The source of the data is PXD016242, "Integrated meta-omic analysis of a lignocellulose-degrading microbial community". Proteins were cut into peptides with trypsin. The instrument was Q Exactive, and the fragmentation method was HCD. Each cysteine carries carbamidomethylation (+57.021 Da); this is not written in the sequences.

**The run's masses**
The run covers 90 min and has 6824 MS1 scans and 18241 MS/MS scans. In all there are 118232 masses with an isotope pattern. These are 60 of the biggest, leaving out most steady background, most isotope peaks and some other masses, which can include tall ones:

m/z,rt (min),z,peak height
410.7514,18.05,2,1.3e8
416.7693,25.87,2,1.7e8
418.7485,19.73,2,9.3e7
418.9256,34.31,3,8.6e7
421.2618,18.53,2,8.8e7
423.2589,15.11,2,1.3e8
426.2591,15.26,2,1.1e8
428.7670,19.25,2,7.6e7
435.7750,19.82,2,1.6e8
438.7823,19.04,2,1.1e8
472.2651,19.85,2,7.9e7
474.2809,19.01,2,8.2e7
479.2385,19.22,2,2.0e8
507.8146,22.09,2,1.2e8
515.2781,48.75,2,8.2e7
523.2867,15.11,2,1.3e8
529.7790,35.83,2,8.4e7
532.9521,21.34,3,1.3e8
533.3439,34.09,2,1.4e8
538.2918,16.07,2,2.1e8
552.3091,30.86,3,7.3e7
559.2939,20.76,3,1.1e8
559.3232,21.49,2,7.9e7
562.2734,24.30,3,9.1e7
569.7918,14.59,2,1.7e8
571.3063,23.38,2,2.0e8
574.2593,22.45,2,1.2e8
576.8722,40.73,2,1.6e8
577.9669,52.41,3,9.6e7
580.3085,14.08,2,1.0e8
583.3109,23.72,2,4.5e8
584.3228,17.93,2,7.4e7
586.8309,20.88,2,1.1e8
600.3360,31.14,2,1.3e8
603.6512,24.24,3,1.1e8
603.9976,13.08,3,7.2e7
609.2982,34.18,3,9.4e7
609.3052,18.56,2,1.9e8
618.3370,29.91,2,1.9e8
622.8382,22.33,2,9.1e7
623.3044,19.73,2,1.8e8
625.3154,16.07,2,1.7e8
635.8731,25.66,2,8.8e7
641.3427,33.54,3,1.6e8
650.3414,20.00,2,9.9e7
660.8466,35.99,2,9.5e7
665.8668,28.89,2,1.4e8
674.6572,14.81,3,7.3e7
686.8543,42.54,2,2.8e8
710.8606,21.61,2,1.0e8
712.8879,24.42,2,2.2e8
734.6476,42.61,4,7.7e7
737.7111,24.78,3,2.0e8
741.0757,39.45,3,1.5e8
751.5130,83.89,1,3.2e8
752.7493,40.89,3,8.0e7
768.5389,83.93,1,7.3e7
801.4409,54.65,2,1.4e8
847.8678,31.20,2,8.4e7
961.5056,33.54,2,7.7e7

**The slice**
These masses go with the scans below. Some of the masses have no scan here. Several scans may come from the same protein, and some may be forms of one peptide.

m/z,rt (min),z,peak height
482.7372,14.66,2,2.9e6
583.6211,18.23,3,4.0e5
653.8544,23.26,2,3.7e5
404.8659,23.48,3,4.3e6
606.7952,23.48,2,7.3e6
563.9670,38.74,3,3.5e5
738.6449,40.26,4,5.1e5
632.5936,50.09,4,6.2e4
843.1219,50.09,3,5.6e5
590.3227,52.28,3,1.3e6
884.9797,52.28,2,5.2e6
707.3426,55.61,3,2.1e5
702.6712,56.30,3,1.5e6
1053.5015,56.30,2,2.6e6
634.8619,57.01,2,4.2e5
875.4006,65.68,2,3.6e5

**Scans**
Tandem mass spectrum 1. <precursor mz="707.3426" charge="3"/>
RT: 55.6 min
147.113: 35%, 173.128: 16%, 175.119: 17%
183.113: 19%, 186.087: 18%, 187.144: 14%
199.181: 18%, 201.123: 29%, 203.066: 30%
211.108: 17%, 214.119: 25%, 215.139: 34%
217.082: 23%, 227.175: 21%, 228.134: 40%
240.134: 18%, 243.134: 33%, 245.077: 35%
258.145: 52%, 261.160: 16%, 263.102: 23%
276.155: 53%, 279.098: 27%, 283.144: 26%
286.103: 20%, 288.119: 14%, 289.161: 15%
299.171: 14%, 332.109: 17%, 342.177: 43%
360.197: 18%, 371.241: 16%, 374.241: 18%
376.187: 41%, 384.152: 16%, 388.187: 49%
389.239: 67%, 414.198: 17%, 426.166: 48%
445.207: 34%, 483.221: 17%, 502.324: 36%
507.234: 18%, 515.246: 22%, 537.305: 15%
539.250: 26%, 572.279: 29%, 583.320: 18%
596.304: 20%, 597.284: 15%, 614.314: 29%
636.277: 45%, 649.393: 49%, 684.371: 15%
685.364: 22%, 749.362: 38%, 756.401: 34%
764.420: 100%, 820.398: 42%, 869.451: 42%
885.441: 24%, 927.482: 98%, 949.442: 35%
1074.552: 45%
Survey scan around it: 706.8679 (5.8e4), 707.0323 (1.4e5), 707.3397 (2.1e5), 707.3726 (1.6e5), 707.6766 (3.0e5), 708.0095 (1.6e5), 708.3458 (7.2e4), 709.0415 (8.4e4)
Putative peptide: unassigned

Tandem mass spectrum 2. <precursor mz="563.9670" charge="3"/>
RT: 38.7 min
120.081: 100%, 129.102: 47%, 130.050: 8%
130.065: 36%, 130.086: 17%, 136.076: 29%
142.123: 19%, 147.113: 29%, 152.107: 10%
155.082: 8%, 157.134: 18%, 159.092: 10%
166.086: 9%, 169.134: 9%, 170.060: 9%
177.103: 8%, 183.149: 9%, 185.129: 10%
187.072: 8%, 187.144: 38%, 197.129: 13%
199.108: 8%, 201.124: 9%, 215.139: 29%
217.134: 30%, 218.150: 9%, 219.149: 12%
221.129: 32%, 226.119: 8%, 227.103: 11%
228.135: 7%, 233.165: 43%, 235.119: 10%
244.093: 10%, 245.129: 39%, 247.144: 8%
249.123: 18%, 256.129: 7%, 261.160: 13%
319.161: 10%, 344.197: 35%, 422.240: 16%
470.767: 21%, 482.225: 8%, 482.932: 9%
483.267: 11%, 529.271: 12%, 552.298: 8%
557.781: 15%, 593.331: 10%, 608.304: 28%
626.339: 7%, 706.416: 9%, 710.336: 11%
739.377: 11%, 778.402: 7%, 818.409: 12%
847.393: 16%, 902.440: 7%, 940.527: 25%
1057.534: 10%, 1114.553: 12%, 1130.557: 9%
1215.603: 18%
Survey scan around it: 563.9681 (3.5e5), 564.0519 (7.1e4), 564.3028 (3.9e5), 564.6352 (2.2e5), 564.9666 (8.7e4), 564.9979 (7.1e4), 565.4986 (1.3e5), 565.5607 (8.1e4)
Putative peptide: GGEPFVYPHLFEVAK, probability 90%
Protein: Fe-S oxidoreductase (COPRO5265_1239, B5Y9U8, Coprothermobacter proteolyticus)
Explained peaks: 120.081 (F immonium), 129.102 (y1-H2O), 130.086 (y1-NH3), 136.076 (Y immonium), 147.113 (y1), 201.124 (y2-NH3), 218.150 (y2), 244.093 (b3), 344.197 (PFV internal), 422.240 (y7²⁺), 470.767 (y8²⁺), 482.932 (y12³⁺), 483.267 (y12³⁺ 13C), 552.298 (y9²⁺), 593.331 (y5), 706.416 (y6), 847.393 (b8), 940.527 (y8)

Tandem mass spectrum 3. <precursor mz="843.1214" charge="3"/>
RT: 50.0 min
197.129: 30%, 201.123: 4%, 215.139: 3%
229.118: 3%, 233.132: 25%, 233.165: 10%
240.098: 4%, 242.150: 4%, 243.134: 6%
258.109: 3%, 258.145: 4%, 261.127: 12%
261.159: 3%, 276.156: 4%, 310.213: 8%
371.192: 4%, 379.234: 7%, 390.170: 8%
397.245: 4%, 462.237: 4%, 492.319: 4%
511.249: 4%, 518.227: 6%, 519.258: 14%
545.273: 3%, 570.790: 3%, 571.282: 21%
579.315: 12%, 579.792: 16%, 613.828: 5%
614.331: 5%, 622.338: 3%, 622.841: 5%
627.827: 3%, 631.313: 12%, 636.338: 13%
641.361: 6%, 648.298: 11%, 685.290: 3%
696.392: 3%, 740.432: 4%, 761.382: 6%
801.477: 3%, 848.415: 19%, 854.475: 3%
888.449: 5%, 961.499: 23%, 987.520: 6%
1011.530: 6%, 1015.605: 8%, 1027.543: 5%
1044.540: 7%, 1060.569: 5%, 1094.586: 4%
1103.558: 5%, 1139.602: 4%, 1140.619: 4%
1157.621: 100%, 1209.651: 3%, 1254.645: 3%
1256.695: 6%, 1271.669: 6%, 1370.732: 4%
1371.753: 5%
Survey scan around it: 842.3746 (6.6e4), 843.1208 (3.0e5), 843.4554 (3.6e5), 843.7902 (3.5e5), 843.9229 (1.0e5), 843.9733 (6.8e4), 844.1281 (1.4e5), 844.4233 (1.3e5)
Putative peptide: M[+15.9949]IEQLKEVGNIVPVISIEGWEK, probability 99%
Protein: Fe-S oxidoreductase (COPRO5265_1239, B5Y9U8, Coprothermobacter proteolyticus)
Explained peaks: 197.129 (b2-CH4SO), 201.123 (IS internal), 215.139 (IE-CO internal), 229.118 (EV internal), 233.132 (a2), 240.098 (EQ-H2O internal), 242.150 (QL internal), 243.134 (IE internal), 258.109 (EQ internal), 258.145 (y2-H2O), 261.127 (b2), 276.156 (y2), 310.213 (IVP internal), 371.192 (IEQ internal), 390.170 (b3), 397.245 (PVIS internal), 462.237 (y3), 518.227 (b4), 519.258 (y4), 570.790 (b10-H2O²⁺), 571.282 (b10-NH3²⁺), 579.315 (y10²⁺), 579.792 (b10²⁺), 627.827 (b11-NH3²⁺), 631.313 (b5), 636.338 (b11²⁺), 648.298 (y5), 761.382 (y6), 848.415 (y7), 888.449 (b7), 961.499 (y8), 987.520 (b8), 1044.540 (b9), 1060.569 (y9), 1094.586 (b10-CH4SO), 1139.602 (y10-H2O), 1157.621 (y10), 1254.645 (b11-NH3), 1256.695 (y11), 1271.669 (b11), 1370.732 (b12)

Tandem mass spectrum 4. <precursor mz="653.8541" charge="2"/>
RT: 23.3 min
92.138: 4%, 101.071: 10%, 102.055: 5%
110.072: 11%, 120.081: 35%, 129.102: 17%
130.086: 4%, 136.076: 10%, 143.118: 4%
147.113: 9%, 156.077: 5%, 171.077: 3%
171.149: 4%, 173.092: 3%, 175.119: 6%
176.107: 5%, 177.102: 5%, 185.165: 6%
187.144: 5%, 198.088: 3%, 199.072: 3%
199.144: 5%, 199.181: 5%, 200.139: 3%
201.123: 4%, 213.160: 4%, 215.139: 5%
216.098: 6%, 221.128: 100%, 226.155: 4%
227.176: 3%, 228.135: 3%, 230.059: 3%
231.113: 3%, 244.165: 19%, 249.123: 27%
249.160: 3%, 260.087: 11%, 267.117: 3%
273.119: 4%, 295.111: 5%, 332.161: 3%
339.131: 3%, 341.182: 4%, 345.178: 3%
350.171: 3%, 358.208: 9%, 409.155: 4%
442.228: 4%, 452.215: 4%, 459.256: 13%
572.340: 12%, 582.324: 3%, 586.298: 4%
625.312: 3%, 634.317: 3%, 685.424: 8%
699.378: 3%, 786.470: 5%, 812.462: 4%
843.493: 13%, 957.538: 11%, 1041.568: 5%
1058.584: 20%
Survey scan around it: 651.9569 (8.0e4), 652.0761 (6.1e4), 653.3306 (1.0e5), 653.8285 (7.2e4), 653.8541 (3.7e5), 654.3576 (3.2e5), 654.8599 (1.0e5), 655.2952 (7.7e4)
Putative peptide: TFTNGTLLTNPK, probability 99%
Protein: Fe-S oxidoreductase (COPRO5265_1239, B5Y9U8, Coprothermobacter proteolyticus)
Explained peaks: 120.081 (F immonium), 129.102 (y1-H2O), 130.086 (y1-NH3), 147.113 (y1), 187.144 (TL-CO internal), 198.088 (TN-H2O internal), 199.181 (LL-CO internal), 215.139 (TL internal), 216.098 (TN internal), 221.128 (a2), 226.155 (y2-H2O), 227.176 (LL internal), 231.113 (b2-H2O), 244.165 (y2), 249.123 (b2), 273.119 (TNG internal), 332.161 (b3-H2O), 341.182 (y3-NH3), 350.171 (b3), 358.208 (y3), 442.228 (y4-NH3), 459.256 (y4), 572.340 (y5), 685.424 (y6), 786.470 (y7), 843.493 (y8), 957.538 (y9), 1058.584 (y10)

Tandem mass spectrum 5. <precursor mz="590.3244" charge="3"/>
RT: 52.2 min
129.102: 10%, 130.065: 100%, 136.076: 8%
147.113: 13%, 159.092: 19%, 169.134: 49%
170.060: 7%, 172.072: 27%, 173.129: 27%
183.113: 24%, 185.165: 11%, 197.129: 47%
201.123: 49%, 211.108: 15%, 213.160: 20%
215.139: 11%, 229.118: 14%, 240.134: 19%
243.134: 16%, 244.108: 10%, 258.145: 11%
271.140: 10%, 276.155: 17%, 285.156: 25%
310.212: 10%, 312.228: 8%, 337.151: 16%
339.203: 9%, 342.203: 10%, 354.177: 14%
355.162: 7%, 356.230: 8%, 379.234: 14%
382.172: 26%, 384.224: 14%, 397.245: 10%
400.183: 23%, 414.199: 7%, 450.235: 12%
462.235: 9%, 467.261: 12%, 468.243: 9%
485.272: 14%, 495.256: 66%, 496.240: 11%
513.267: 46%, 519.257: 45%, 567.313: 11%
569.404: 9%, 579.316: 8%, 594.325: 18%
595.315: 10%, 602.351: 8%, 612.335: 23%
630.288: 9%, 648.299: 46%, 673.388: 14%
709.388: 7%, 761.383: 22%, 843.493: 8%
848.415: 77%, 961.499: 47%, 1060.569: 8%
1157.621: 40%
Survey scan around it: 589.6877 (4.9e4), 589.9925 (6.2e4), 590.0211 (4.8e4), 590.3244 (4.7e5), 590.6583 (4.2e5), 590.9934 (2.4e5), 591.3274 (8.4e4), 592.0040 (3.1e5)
Against scan 3, the neutral mass is about 758.39 Da lighter. Recurring here: that scan's y4, y5, y6, y7, y8, y9, y10 and y10²⁺. Shifted by that mass: scan 3's b11 to 513.267 (b5 here), b12 to 612.335 (b6 here).
Putative peptide: EVGNIVPVISIEGWEK, probability 99%
Protein: Fe-S oxidoreductase (COPRO5265_1239, B5Y9U8, Coprothermobacter proteolyticus)
Explained peaks: 129.102 (y1-H2O), 147.113 (y1), 159.092 (W immonium), 169.134 (VP-CO internal), 172.072 (GN internal), 185.165 (IV-CO internal), 197.129 (VP internal), 201.123 (a2), 211.108 (b2-H2O), 213.160 (IV internal), 215.139 (IE-CO internal), 229.118 (b2), 243.134 (IE internal), 244.108 (GW internal), 258.145 (a3), 271.140 (VGN internal), 276.155 (y2), 285.156 (GNI internal), 310.212 (IVP internal), 382.172 (b4-H2O), 384.224 (VGNI internal), 397.245 (PVIS internal), 400.183 (b4), 462.235 (y3), 485.272 (a5), 495.256 (b5-H2O), 496.240 (b5-NH3), 513.267 (b5), 519.257 (y4), 579.316 (y10²⁺), 594.325 (b6-H2O), 612.335 (b6), 630.288 (y5-H2O), 648.299 (y5), 709.388 (b7), 761.383 (y6), 848.415 (y7), 961.499 (y8), 1060.569 (y9), 1157.621 (y10)

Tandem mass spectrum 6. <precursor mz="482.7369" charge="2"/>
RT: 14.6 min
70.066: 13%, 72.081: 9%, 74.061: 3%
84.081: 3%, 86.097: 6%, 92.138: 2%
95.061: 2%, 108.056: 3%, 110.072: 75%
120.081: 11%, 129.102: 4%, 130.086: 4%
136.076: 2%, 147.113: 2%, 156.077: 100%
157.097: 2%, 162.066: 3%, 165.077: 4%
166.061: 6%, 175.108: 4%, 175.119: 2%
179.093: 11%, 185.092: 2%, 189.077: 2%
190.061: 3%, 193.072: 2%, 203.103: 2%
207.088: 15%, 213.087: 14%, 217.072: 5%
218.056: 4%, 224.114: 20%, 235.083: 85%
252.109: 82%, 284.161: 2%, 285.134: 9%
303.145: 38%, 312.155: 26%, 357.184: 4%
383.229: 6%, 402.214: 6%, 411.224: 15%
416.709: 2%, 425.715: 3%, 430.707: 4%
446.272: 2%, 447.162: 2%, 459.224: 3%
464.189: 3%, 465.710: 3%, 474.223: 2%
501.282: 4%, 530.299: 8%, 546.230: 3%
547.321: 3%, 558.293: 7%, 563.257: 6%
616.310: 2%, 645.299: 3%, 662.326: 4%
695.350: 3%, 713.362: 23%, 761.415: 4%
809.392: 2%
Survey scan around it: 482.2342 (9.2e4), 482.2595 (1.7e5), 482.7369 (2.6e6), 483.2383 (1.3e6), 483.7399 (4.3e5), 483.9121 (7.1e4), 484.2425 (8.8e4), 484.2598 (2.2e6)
Putative peptide: NHPDVVFH, probability 99%
Protein: Fe-S oxidoreductase (COPRO5265_1239, B5Y9U8, Coprothermobacter proteolyticus)
Explained peaks: 70.066 (P immonium), 72.081 (V immonium), 110.072 (H immonium), 120.081 (F immonium), 156.077 (y1), 185.092 (PD-CO internal), 213.087 (PD internal), 224.114 (a2), 235.083 (b2-NH3), 252.109 (b2), 285.134 (y2-H2O), 303.145 (y2), 312.155 (PDV internal), 357.184 (y6²⁺), 402.214 (y3), 411.224 (PDVV internal), 416.709 (y7-H2O²⁺), 425.715 (y7²⁺), 447.162 (b4-NH3), 464.189 (b4), 474.223 (prec-NH3²⁺), 501.282 (y4), 546.230 (b5-NH3), 558.293 (PDVVF internal), 563.257 (b5), 616.310 (y5), 645.299 (b6-NH3), 662.326 (b6), 695.350 (y6-H2O), 713.362 (y6), 809.392 (b7)

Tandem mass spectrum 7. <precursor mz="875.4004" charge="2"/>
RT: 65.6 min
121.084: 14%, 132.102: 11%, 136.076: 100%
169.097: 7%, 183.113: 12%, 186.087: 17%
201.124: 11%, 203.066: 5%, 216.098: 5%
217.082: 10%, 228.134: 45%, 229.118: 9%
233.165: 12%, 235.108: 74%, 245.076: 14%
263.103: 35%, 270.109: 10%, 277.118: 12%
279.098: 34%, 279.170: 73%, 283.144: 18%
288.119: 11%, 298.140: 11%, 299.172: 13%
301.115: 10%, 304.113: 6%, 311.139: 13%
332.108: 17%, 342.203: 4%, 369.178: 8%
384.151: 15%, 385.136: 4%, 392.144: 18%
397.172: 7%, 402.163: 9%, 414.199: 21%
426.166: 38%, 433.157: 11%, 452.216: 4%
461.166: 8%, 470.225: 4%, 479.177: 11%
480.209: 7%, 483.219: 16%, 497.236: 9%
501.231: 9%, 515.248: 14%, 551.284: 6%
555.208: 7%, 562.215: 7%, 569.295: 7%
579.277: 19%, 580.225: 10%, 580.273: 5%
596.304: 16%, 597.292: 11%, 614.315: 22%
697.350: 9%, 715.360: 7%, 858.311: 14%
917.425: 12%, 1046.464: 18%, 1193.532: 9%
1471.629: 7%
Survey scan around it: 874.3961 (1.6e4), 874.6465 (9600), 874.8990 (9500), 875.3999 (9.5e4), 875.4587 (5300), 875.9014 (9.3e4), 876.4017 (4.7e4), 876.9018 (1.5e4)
Putative peptide: LNADTVTSDEFYDFL, probability 99%
Protein: Fe-S oxidoreductase (COPRO5265_1239, B5Y9U8, Coprothermobacter proteolyticus)
Explained peaks: 132.102 (y1), 136.076 (Y immonium), 228.134 (b2), 270.109 (ADT-H2O internal), 279.170 (y2), 288.119 (ADT internal), 299.172 (b3), 301.115 (NAD internal), 304.113 (TSD internal), 332.108 (SDE internal), 392.144 (DEF internal), 397.172 (b4-NH3), 402.163 (NADT internal), 414.199 (b4), 426.166 (FYD internal), 433.157 (TSDE internal), 479.177 (SDEF internal), 497.236 (b5-H2O), 515.248 (b5), 555.208 (DEFY internal), 596.304 (b6-H2O), 597.292 (b6-NH3), 614.315 (b6), 697.350 (b7-H2O), 715.360 (b7), 917.425 (b9), 1046.464 (b10), 1193.532 (b11), 1471.629 (b13)

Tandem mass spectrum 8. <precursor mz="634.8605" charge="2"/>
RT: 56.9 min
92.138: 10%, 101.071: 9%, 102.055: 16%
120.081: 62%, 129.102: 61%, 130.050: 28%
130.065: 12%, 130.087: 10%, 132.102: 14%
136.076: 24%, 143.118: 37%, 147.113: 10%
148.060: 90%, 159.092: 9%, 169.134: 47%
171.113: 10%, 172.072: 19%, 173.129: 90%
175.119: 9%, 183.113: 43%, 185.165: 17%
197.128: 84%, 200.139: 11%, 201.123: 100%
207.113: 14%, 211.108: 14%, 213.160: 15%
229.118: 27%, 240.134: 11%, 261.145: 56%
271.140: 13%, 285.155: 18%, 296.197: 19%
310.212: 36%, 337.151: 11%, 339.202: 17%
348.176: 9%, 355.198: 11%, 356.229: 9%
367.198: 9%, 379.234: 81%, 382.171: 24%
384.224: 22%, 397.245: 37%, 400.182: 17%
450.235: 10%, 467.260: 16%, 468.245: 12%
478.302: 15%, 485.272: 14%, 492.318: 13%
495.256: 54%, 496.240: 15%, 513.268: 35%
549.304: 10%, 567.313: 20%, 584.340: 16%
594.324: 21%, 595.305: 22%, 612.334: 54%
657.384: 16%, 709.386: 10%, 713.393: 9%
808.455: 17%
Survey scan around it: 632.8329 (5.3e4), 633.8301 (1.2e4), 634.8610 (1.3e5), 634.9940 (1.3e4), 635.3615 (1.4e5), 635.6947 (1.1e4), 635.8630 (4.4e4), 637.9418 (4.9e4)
Compared with scan 5, the neutral mass is about 500.24 Da lighter. Shared peaks include that scan's b2, b4, b5, b6 and b7. Shifted by that mass: scan 5's y6 to 261.145 (y2 here), y7 to 348.176 (y3 here), y10 to 657.384 (y6 here).
Putative peptide: EVGNIVPVISIE, probability 99%
Protein: Fe-S oxidoreductase (COPRO5265_1239, B5Y9U8, Coprothermobacter proteolyticus)
Explained peaks: 102.055 (a1), 130.050 (y1-H2O), 148.060 (y1), 201.123 (a2), 211.108 (b2-H2O), 229.118 (b2), 261.145 (y2), 271.140 (VGN internal), 285.155 (GNI internal), 296.197 (VPV internal), 310.212 (IVP internal), 348.176 (y3), 382.171 (b4-H2O), 384.224 (VGNI internal), 397.245 (PVIS internal), 400.182 (b4), 485.272 (a5), 495.256 (b5-H2O), 496.240 (b5-NH3), 513.268 (b5), 584.340 (a6), 594.324 (b6-H2O), 595.305 (b6-NH3), 612.334 (b6), 657.384 (y6), 709.386 (b7), 808.455 (b8)

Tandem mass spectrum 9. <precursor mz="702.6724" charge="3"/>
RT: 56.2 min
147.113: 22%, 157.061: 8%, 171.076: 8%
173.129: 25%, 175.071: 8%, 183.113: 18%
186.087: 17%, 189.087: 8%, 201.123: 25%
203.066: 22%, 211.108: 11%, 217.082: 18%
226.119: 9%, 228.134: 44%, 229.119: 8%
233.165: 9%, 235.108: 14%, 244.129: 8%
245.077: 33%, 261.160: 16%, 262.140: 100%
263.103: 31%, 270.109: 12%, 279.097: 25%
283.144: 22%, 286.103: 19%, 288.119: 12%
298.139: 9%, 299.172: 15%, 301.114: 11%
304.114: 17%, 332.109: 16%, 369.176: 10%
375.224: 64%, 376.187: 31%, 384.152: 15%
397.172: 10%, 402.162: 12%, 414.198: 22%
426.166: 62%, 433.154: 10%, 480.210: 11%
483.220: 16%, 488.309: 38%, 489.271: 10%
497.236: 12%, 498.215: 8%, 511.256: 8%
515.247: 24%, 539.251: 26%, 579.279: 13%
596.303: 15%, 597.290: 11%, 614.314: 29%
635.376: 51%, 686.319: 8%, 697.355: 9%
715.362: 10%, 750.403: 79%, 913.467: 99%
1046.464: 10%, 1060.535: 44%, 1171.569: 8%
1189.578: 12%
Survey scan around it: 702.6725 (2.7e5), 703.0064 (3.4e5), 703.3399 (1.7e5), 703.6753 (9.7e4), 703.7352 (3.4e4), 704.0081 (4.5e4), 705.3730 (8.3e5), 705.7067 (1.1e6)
Compared with scan 7, the neutral mass is about 356.21 Da heavier. Shared peaks include scan 7's b2, b3, b4, b5, b6, b7 and b10. Shifted by that mass: scan 7's y1 to 488.309 (y4 here), y2 to 635.376 (y5 here).
Putative peptide: LNADTVTSDEFYDFLIDK, probability 99%
Protein: Fe-S oxidoreductase (COPRO5265_1239, B5Y9U8, Coprothermobacter proteolyticus)
Explained peaks: 147.113 (y1), 171.076 (TS-H2O internal), 173.129 (TV-CO internal), 175.071 (SD-CO internal), 183.113 (TV-H2O internal), 186.087 (NA internal), 189.087 (TS internal), 201.123 (TV internal), 203.066 (SD internal), 211.108 (b2-NH3), 217.082 (DT internal), 228.134 (b2), 229.119 (ID internal), 233.165 (FL-CO internal), 235.108 (DF-CO internal), 244.129 (y2-H2O), 245.077 (DE internal), 261.160 (FL internal), 262.140 (y2), 263.103 (DF internal), 270.109 (ADT-H2O internal), 279.097 (YD internal), 286.103 (TSD-H2O internal), 288.119 (ADT internal), 299.172 (b3), 301.114 (NAD internal), 304.114 (TSD internal), 332.109 (SDE internal), 375.224 (y3), 376.187 (DFL internal), 397.172 (b4-NH3), 402.162 (NADT internal), 414.198 (b4), 426.166 (FYD internal), 433.154 (TSDE internal), 488.309 (y4), 489.271 (DFLI internal), 497.236 (b5-H2O), 498.215 (b5-NH3), 515.247 (b5), 539.251 (YDFL internal), 596.303 (b6-H2O), 597.290 (b6-NH3), 614.314 (b6), 635.376 (y5), 697.355 (b7-H2O), 715.362 (b7), 750.403 (y6), 913.467 (y7), 1046.464 (b10), 1060.535 (y8), 1171.569 (y9-H2O), 1189.578 (y9)

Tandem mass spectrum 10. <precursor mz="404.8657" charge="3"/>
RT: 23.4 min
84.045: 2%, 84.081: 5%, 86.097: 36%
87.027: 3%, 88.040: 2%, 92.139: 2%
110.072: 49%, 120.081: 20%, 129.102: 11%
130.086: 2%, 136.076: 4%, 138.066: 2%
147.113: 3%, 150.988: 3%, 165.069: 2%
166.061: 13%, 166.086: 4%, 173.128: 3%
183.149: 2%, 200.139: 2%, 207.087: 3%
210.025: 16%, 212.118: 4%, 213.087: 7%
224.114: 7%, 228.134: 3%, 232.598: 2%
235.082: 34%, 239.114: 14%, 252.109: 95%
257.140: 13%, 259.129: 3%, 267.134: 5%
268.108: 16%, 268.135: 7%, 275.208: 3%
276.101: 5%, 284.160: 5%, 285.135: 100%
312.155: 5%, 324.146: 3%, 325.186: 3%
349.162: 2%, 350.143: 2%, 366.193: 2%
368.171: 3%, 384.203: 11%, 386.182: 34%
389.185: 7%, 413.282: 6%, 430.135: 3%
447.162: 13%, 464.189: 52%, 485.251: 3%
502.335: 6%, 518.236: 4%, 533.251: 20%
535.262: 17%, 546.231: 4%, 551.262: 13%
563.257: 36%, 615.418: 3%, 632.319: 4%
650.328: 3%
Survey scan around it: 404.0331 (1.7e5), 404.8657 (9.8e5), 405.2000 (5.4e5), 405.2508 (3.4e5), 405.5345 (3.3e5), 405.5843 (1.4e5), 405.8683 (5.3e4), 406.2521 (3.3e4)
Compared with scan 6, the neutral mass is about 248.12 Da heavier. Recurring here: that scan's b2, b4 and b5. Moved by the same mass: that scan's y2 to 551.262 (y4 here), y3 to 650.328 (y5 here).
Putative peptide: NHPDVVFHTF, probability 99%
Protein: Fe-S oxidoreductase (COPRO5265_1239, B5Y9U8, Coprothermobacter proteolyticus)
Explained peaks: 88.040 (D immonium), 110.072 (H immonium), 120.081 (F immonium), 166.086 (y1), 213.087 (PD internal), 224.114 (a2), 232.598 (b4²⁺), 235.082 (b2-NH3), 239.114 (HT internal), 252.109 (b2), 257.140 (FH-CO internal), 267.134 (y2), 285.135 (FH internal), 312.155 (PDV internal), 349.162 (b3), 350.143 (HPD internal), 366.193 (y6-H2O²⁺), 384.203 (VFH internal), 386.182 (y3-H2O), 447.162 (b4-NH3), 464.189 (b4), 485.251 (VFHT internal), 533.251 (y4-H2O), 535.262 (a5), 546.231 (b5-NH3), 551.262 (y4), 563.257 (b5), 632.319 (y5-H2O), 650.328 (y5)

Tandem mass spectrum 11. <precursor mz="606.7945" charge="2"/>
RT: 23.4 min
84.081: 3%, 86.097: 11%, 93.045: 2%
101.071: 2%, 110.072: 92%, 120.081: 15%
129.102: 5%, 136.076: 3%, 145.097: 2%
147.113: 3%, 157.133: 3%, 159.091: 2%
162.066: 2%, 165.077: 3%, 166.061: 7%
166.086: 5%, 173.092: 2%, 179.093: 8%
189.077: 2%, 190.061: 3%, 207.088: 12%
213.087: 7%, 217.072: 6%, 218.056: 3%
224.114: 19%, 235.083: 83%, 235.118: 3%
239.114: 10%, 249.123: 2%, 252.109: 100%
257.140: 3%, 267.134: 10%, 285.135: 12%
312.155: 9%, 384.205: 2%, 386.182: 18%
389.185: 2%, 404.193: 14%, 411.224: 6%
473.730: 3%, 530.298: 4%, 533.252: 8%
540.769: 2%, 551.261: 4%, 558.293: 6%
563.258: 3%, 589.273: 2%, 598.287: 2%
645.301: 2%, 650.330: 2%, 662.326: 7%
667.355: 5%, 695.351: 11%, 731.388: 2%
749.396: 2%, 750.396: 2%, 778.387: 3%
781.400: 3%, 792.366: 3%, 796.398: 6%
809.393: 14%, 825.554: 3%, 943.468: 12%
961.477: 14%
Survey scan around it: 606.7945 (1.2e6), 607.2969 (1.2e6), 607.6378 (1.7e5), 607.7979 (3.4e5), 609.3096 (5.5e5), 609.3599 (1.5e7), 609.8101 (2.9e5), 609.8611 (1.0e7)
Same neutral mass as scan 10, in a different charge state and at about the same time. Shared peaks include that scan's b2, b5, y1, y2, y4 and y5.
Putative peptide: NHPDVVFHTF, probability 99%
Protein: Fe-S oxidoreductase (COPRO5265_1239, B5Y9U8, Coprothermobacter proteolyticus)
Explained peaks: 110.072 (H immonium), 120.081 (F immonium), 166.086 (y1), 213.087 (PD internal), 224.114 (a2), 235.083 (b2-NH3), 235.118 (HP internal), 239.114 (HT internal), 249.123 (y2-H2O), 252.109 (b2), 257.140 (FH-CO internal), 267.134 (y2), 285.135 (FH internal), 312.155 (PDV internal), 384.205 (VFH internal), 386.182 (y3-H2O), 404.193 (y3), 411.224 (PDVV internal), 473.730 (b8²⁺), 533.252 (y4-H2O), 540.769 (y9-H2O²⁺), 551.261 (y4), 558.293 (PDVVF internal), 563.258 (b5), 645.301 (b6-NH3), 650.330 (y5), 662.326 (b6), 695.351 (PDVVFH internal), 731.388 (y6-H2O), 749.396 (y6), 781.400 (a7), 792.366 (b7-NH3), 809.393 (b7), 943.468 (y8-H2O), 961.477 (y8)

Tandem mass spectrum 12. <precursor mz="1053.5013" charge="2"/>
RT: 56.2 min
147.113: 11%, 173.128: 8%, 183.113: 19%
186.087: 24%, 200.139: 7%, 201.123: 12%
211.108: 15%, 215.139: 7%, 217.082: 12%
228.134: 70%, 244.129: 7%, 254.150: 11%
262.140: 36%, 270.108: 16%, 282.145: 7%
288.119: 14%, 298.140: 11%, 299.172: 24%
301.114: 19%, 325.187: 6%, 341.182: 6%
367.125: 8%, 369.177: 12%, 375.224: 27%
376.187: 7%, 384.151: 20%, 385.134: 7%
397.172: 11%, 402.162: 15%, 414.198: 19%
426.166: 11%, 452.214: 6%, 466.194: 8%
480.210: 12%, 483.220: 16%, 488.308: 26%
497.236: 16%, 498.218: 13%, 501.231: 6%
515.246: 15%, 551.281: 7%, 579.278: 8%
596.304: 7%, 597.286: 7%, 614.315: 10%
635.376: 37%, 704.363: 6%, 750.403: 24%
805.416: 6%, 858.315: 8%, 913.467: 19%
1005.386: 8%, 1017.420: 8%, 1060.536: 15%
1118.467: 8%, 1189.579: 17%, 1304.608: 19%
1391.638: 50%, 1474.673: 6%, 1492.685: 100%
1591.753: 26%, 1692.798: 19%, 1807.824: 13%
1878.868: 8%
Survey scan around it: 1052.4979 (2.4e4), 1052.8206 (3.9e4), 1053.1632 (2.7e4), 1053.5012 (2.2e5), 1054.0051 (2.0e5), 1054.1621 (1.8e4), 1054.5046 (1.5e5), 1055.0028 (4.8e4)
The same neutral mass as scan 9, in a different charge state and at about the same time. Recurring here: scan 9's y2, y3, y4, y5, y6, y7, y8 and y9.
Putative peptide: LNADTVTSDEFYDFLIDK, probability 99%
Protein: Fe-S oxidoreductase (COPRO5265_1239, B5Y9U8, Coprothermobacter proteolyticus)
Explained peaks: 147.113 (y1), 173.128 (TV-CO internal), 183.113 (TV-H2O internal), 186.087 (NA internal), 200.139 (a2), 201.123 (TV internal), 211.108 (b2-NH3), 217.082 (DT internal), 228.134 (b2), 244.129 (y2-H2O), 262.140 (y2), 270.108 (ADT-H2O internal), 282.145 (b3-NH3), 288.119 (ADT internal), 299.172 (b3), 301.114 (NAD internal), 375.224 (y3), 376.187 (DFL internal), 397.172 (b4-NH3), 402.162 (NADT internal), 414.198 (b4), 426.166 (FYD internal), 488.308 (y4), 497.236 (b5-H2O), 498.218 (b5-NH3), 515.246 (b5), 596.304 (b6-H2O), 597.286 (b6-NH3), 614.315 (b6), 635.376 (y5), 750.403 (y6), 913.467 (y7), 1060.536 (y8), 1189.579 (y9), 1304.608 (y10), 1391.638 (y11), 1474.673 (y12-H2O), 1492.685 (y12), 1591.753 (y13), 1692.798 (y14), 1807.824 (y15), 1878.868 (y16)

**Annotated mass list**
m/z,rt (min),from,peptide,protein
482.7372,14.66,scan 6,NHPDVVFH,Fe-S oxidoreductase (B5Y9U8)
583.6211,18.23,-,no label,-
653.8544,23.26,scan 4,TFTNGTLLTNPK,Fe-S oxidoreductase (B5Y9U8)
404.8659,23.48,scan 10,NHPDVVFHTF,Fe-S oxidoreductase (B5Y9U8)
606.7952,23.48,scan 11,NHPDVVFHTF,Fe-S oxidoreductase (B5Y9U8)
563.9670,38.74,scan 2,GGEPFVYPHLFEVAK,Fe-S oxidoreductase (B5Y9U8)
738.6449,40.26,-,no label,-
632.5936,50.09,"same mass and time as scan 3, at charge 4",M[+15.9949]IEQLKEVGNIVPVISIEGWEK,Fe-S oxidoreductase (B5Y9U8)
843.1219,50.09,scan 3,M[+15.9949]IEQLKEVGNIVPVISIEGWEK,Fe-S oxidoreductase (B5Y9U8)
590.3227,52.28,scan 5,EVGNIVPVISIEGWEK,Fe-S oxidoreductase (B5Y9U8)
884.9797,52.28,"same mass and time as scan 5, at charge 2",EVGNIVPVISIEGWEK,Fe-S oxidoreductase (B5Y9U8)
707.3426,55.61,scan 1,no label,-
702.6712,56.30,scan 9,LNADTVTSDEFYDFLIDK,Fe-S oxidoreductase (B5Y9U8)
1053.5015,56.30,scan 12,LNADTVTSDEFYDFLIDK,Fe-S oxidoreductase (B5Y9U8)
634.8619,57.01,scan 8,EVGNIVPVISIE,Fe-S oxidoreductase (B5Y9U8)
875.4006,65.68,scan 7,LNADTVTSDEFYDFL,Fe-S oxidoreductase (B5Y9U8)

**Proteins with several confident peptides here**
- Scans 2, 3, 4, 5, 6, 7, 8, 9, 10, 11 and 12: 9 peptides of Fe-S oxidoreductase (COPRO5265_1239, B5Y9U8, Coprothermobacter proteolyticus). These scans cover residues 159-215 and 252-269 of its 477 residues.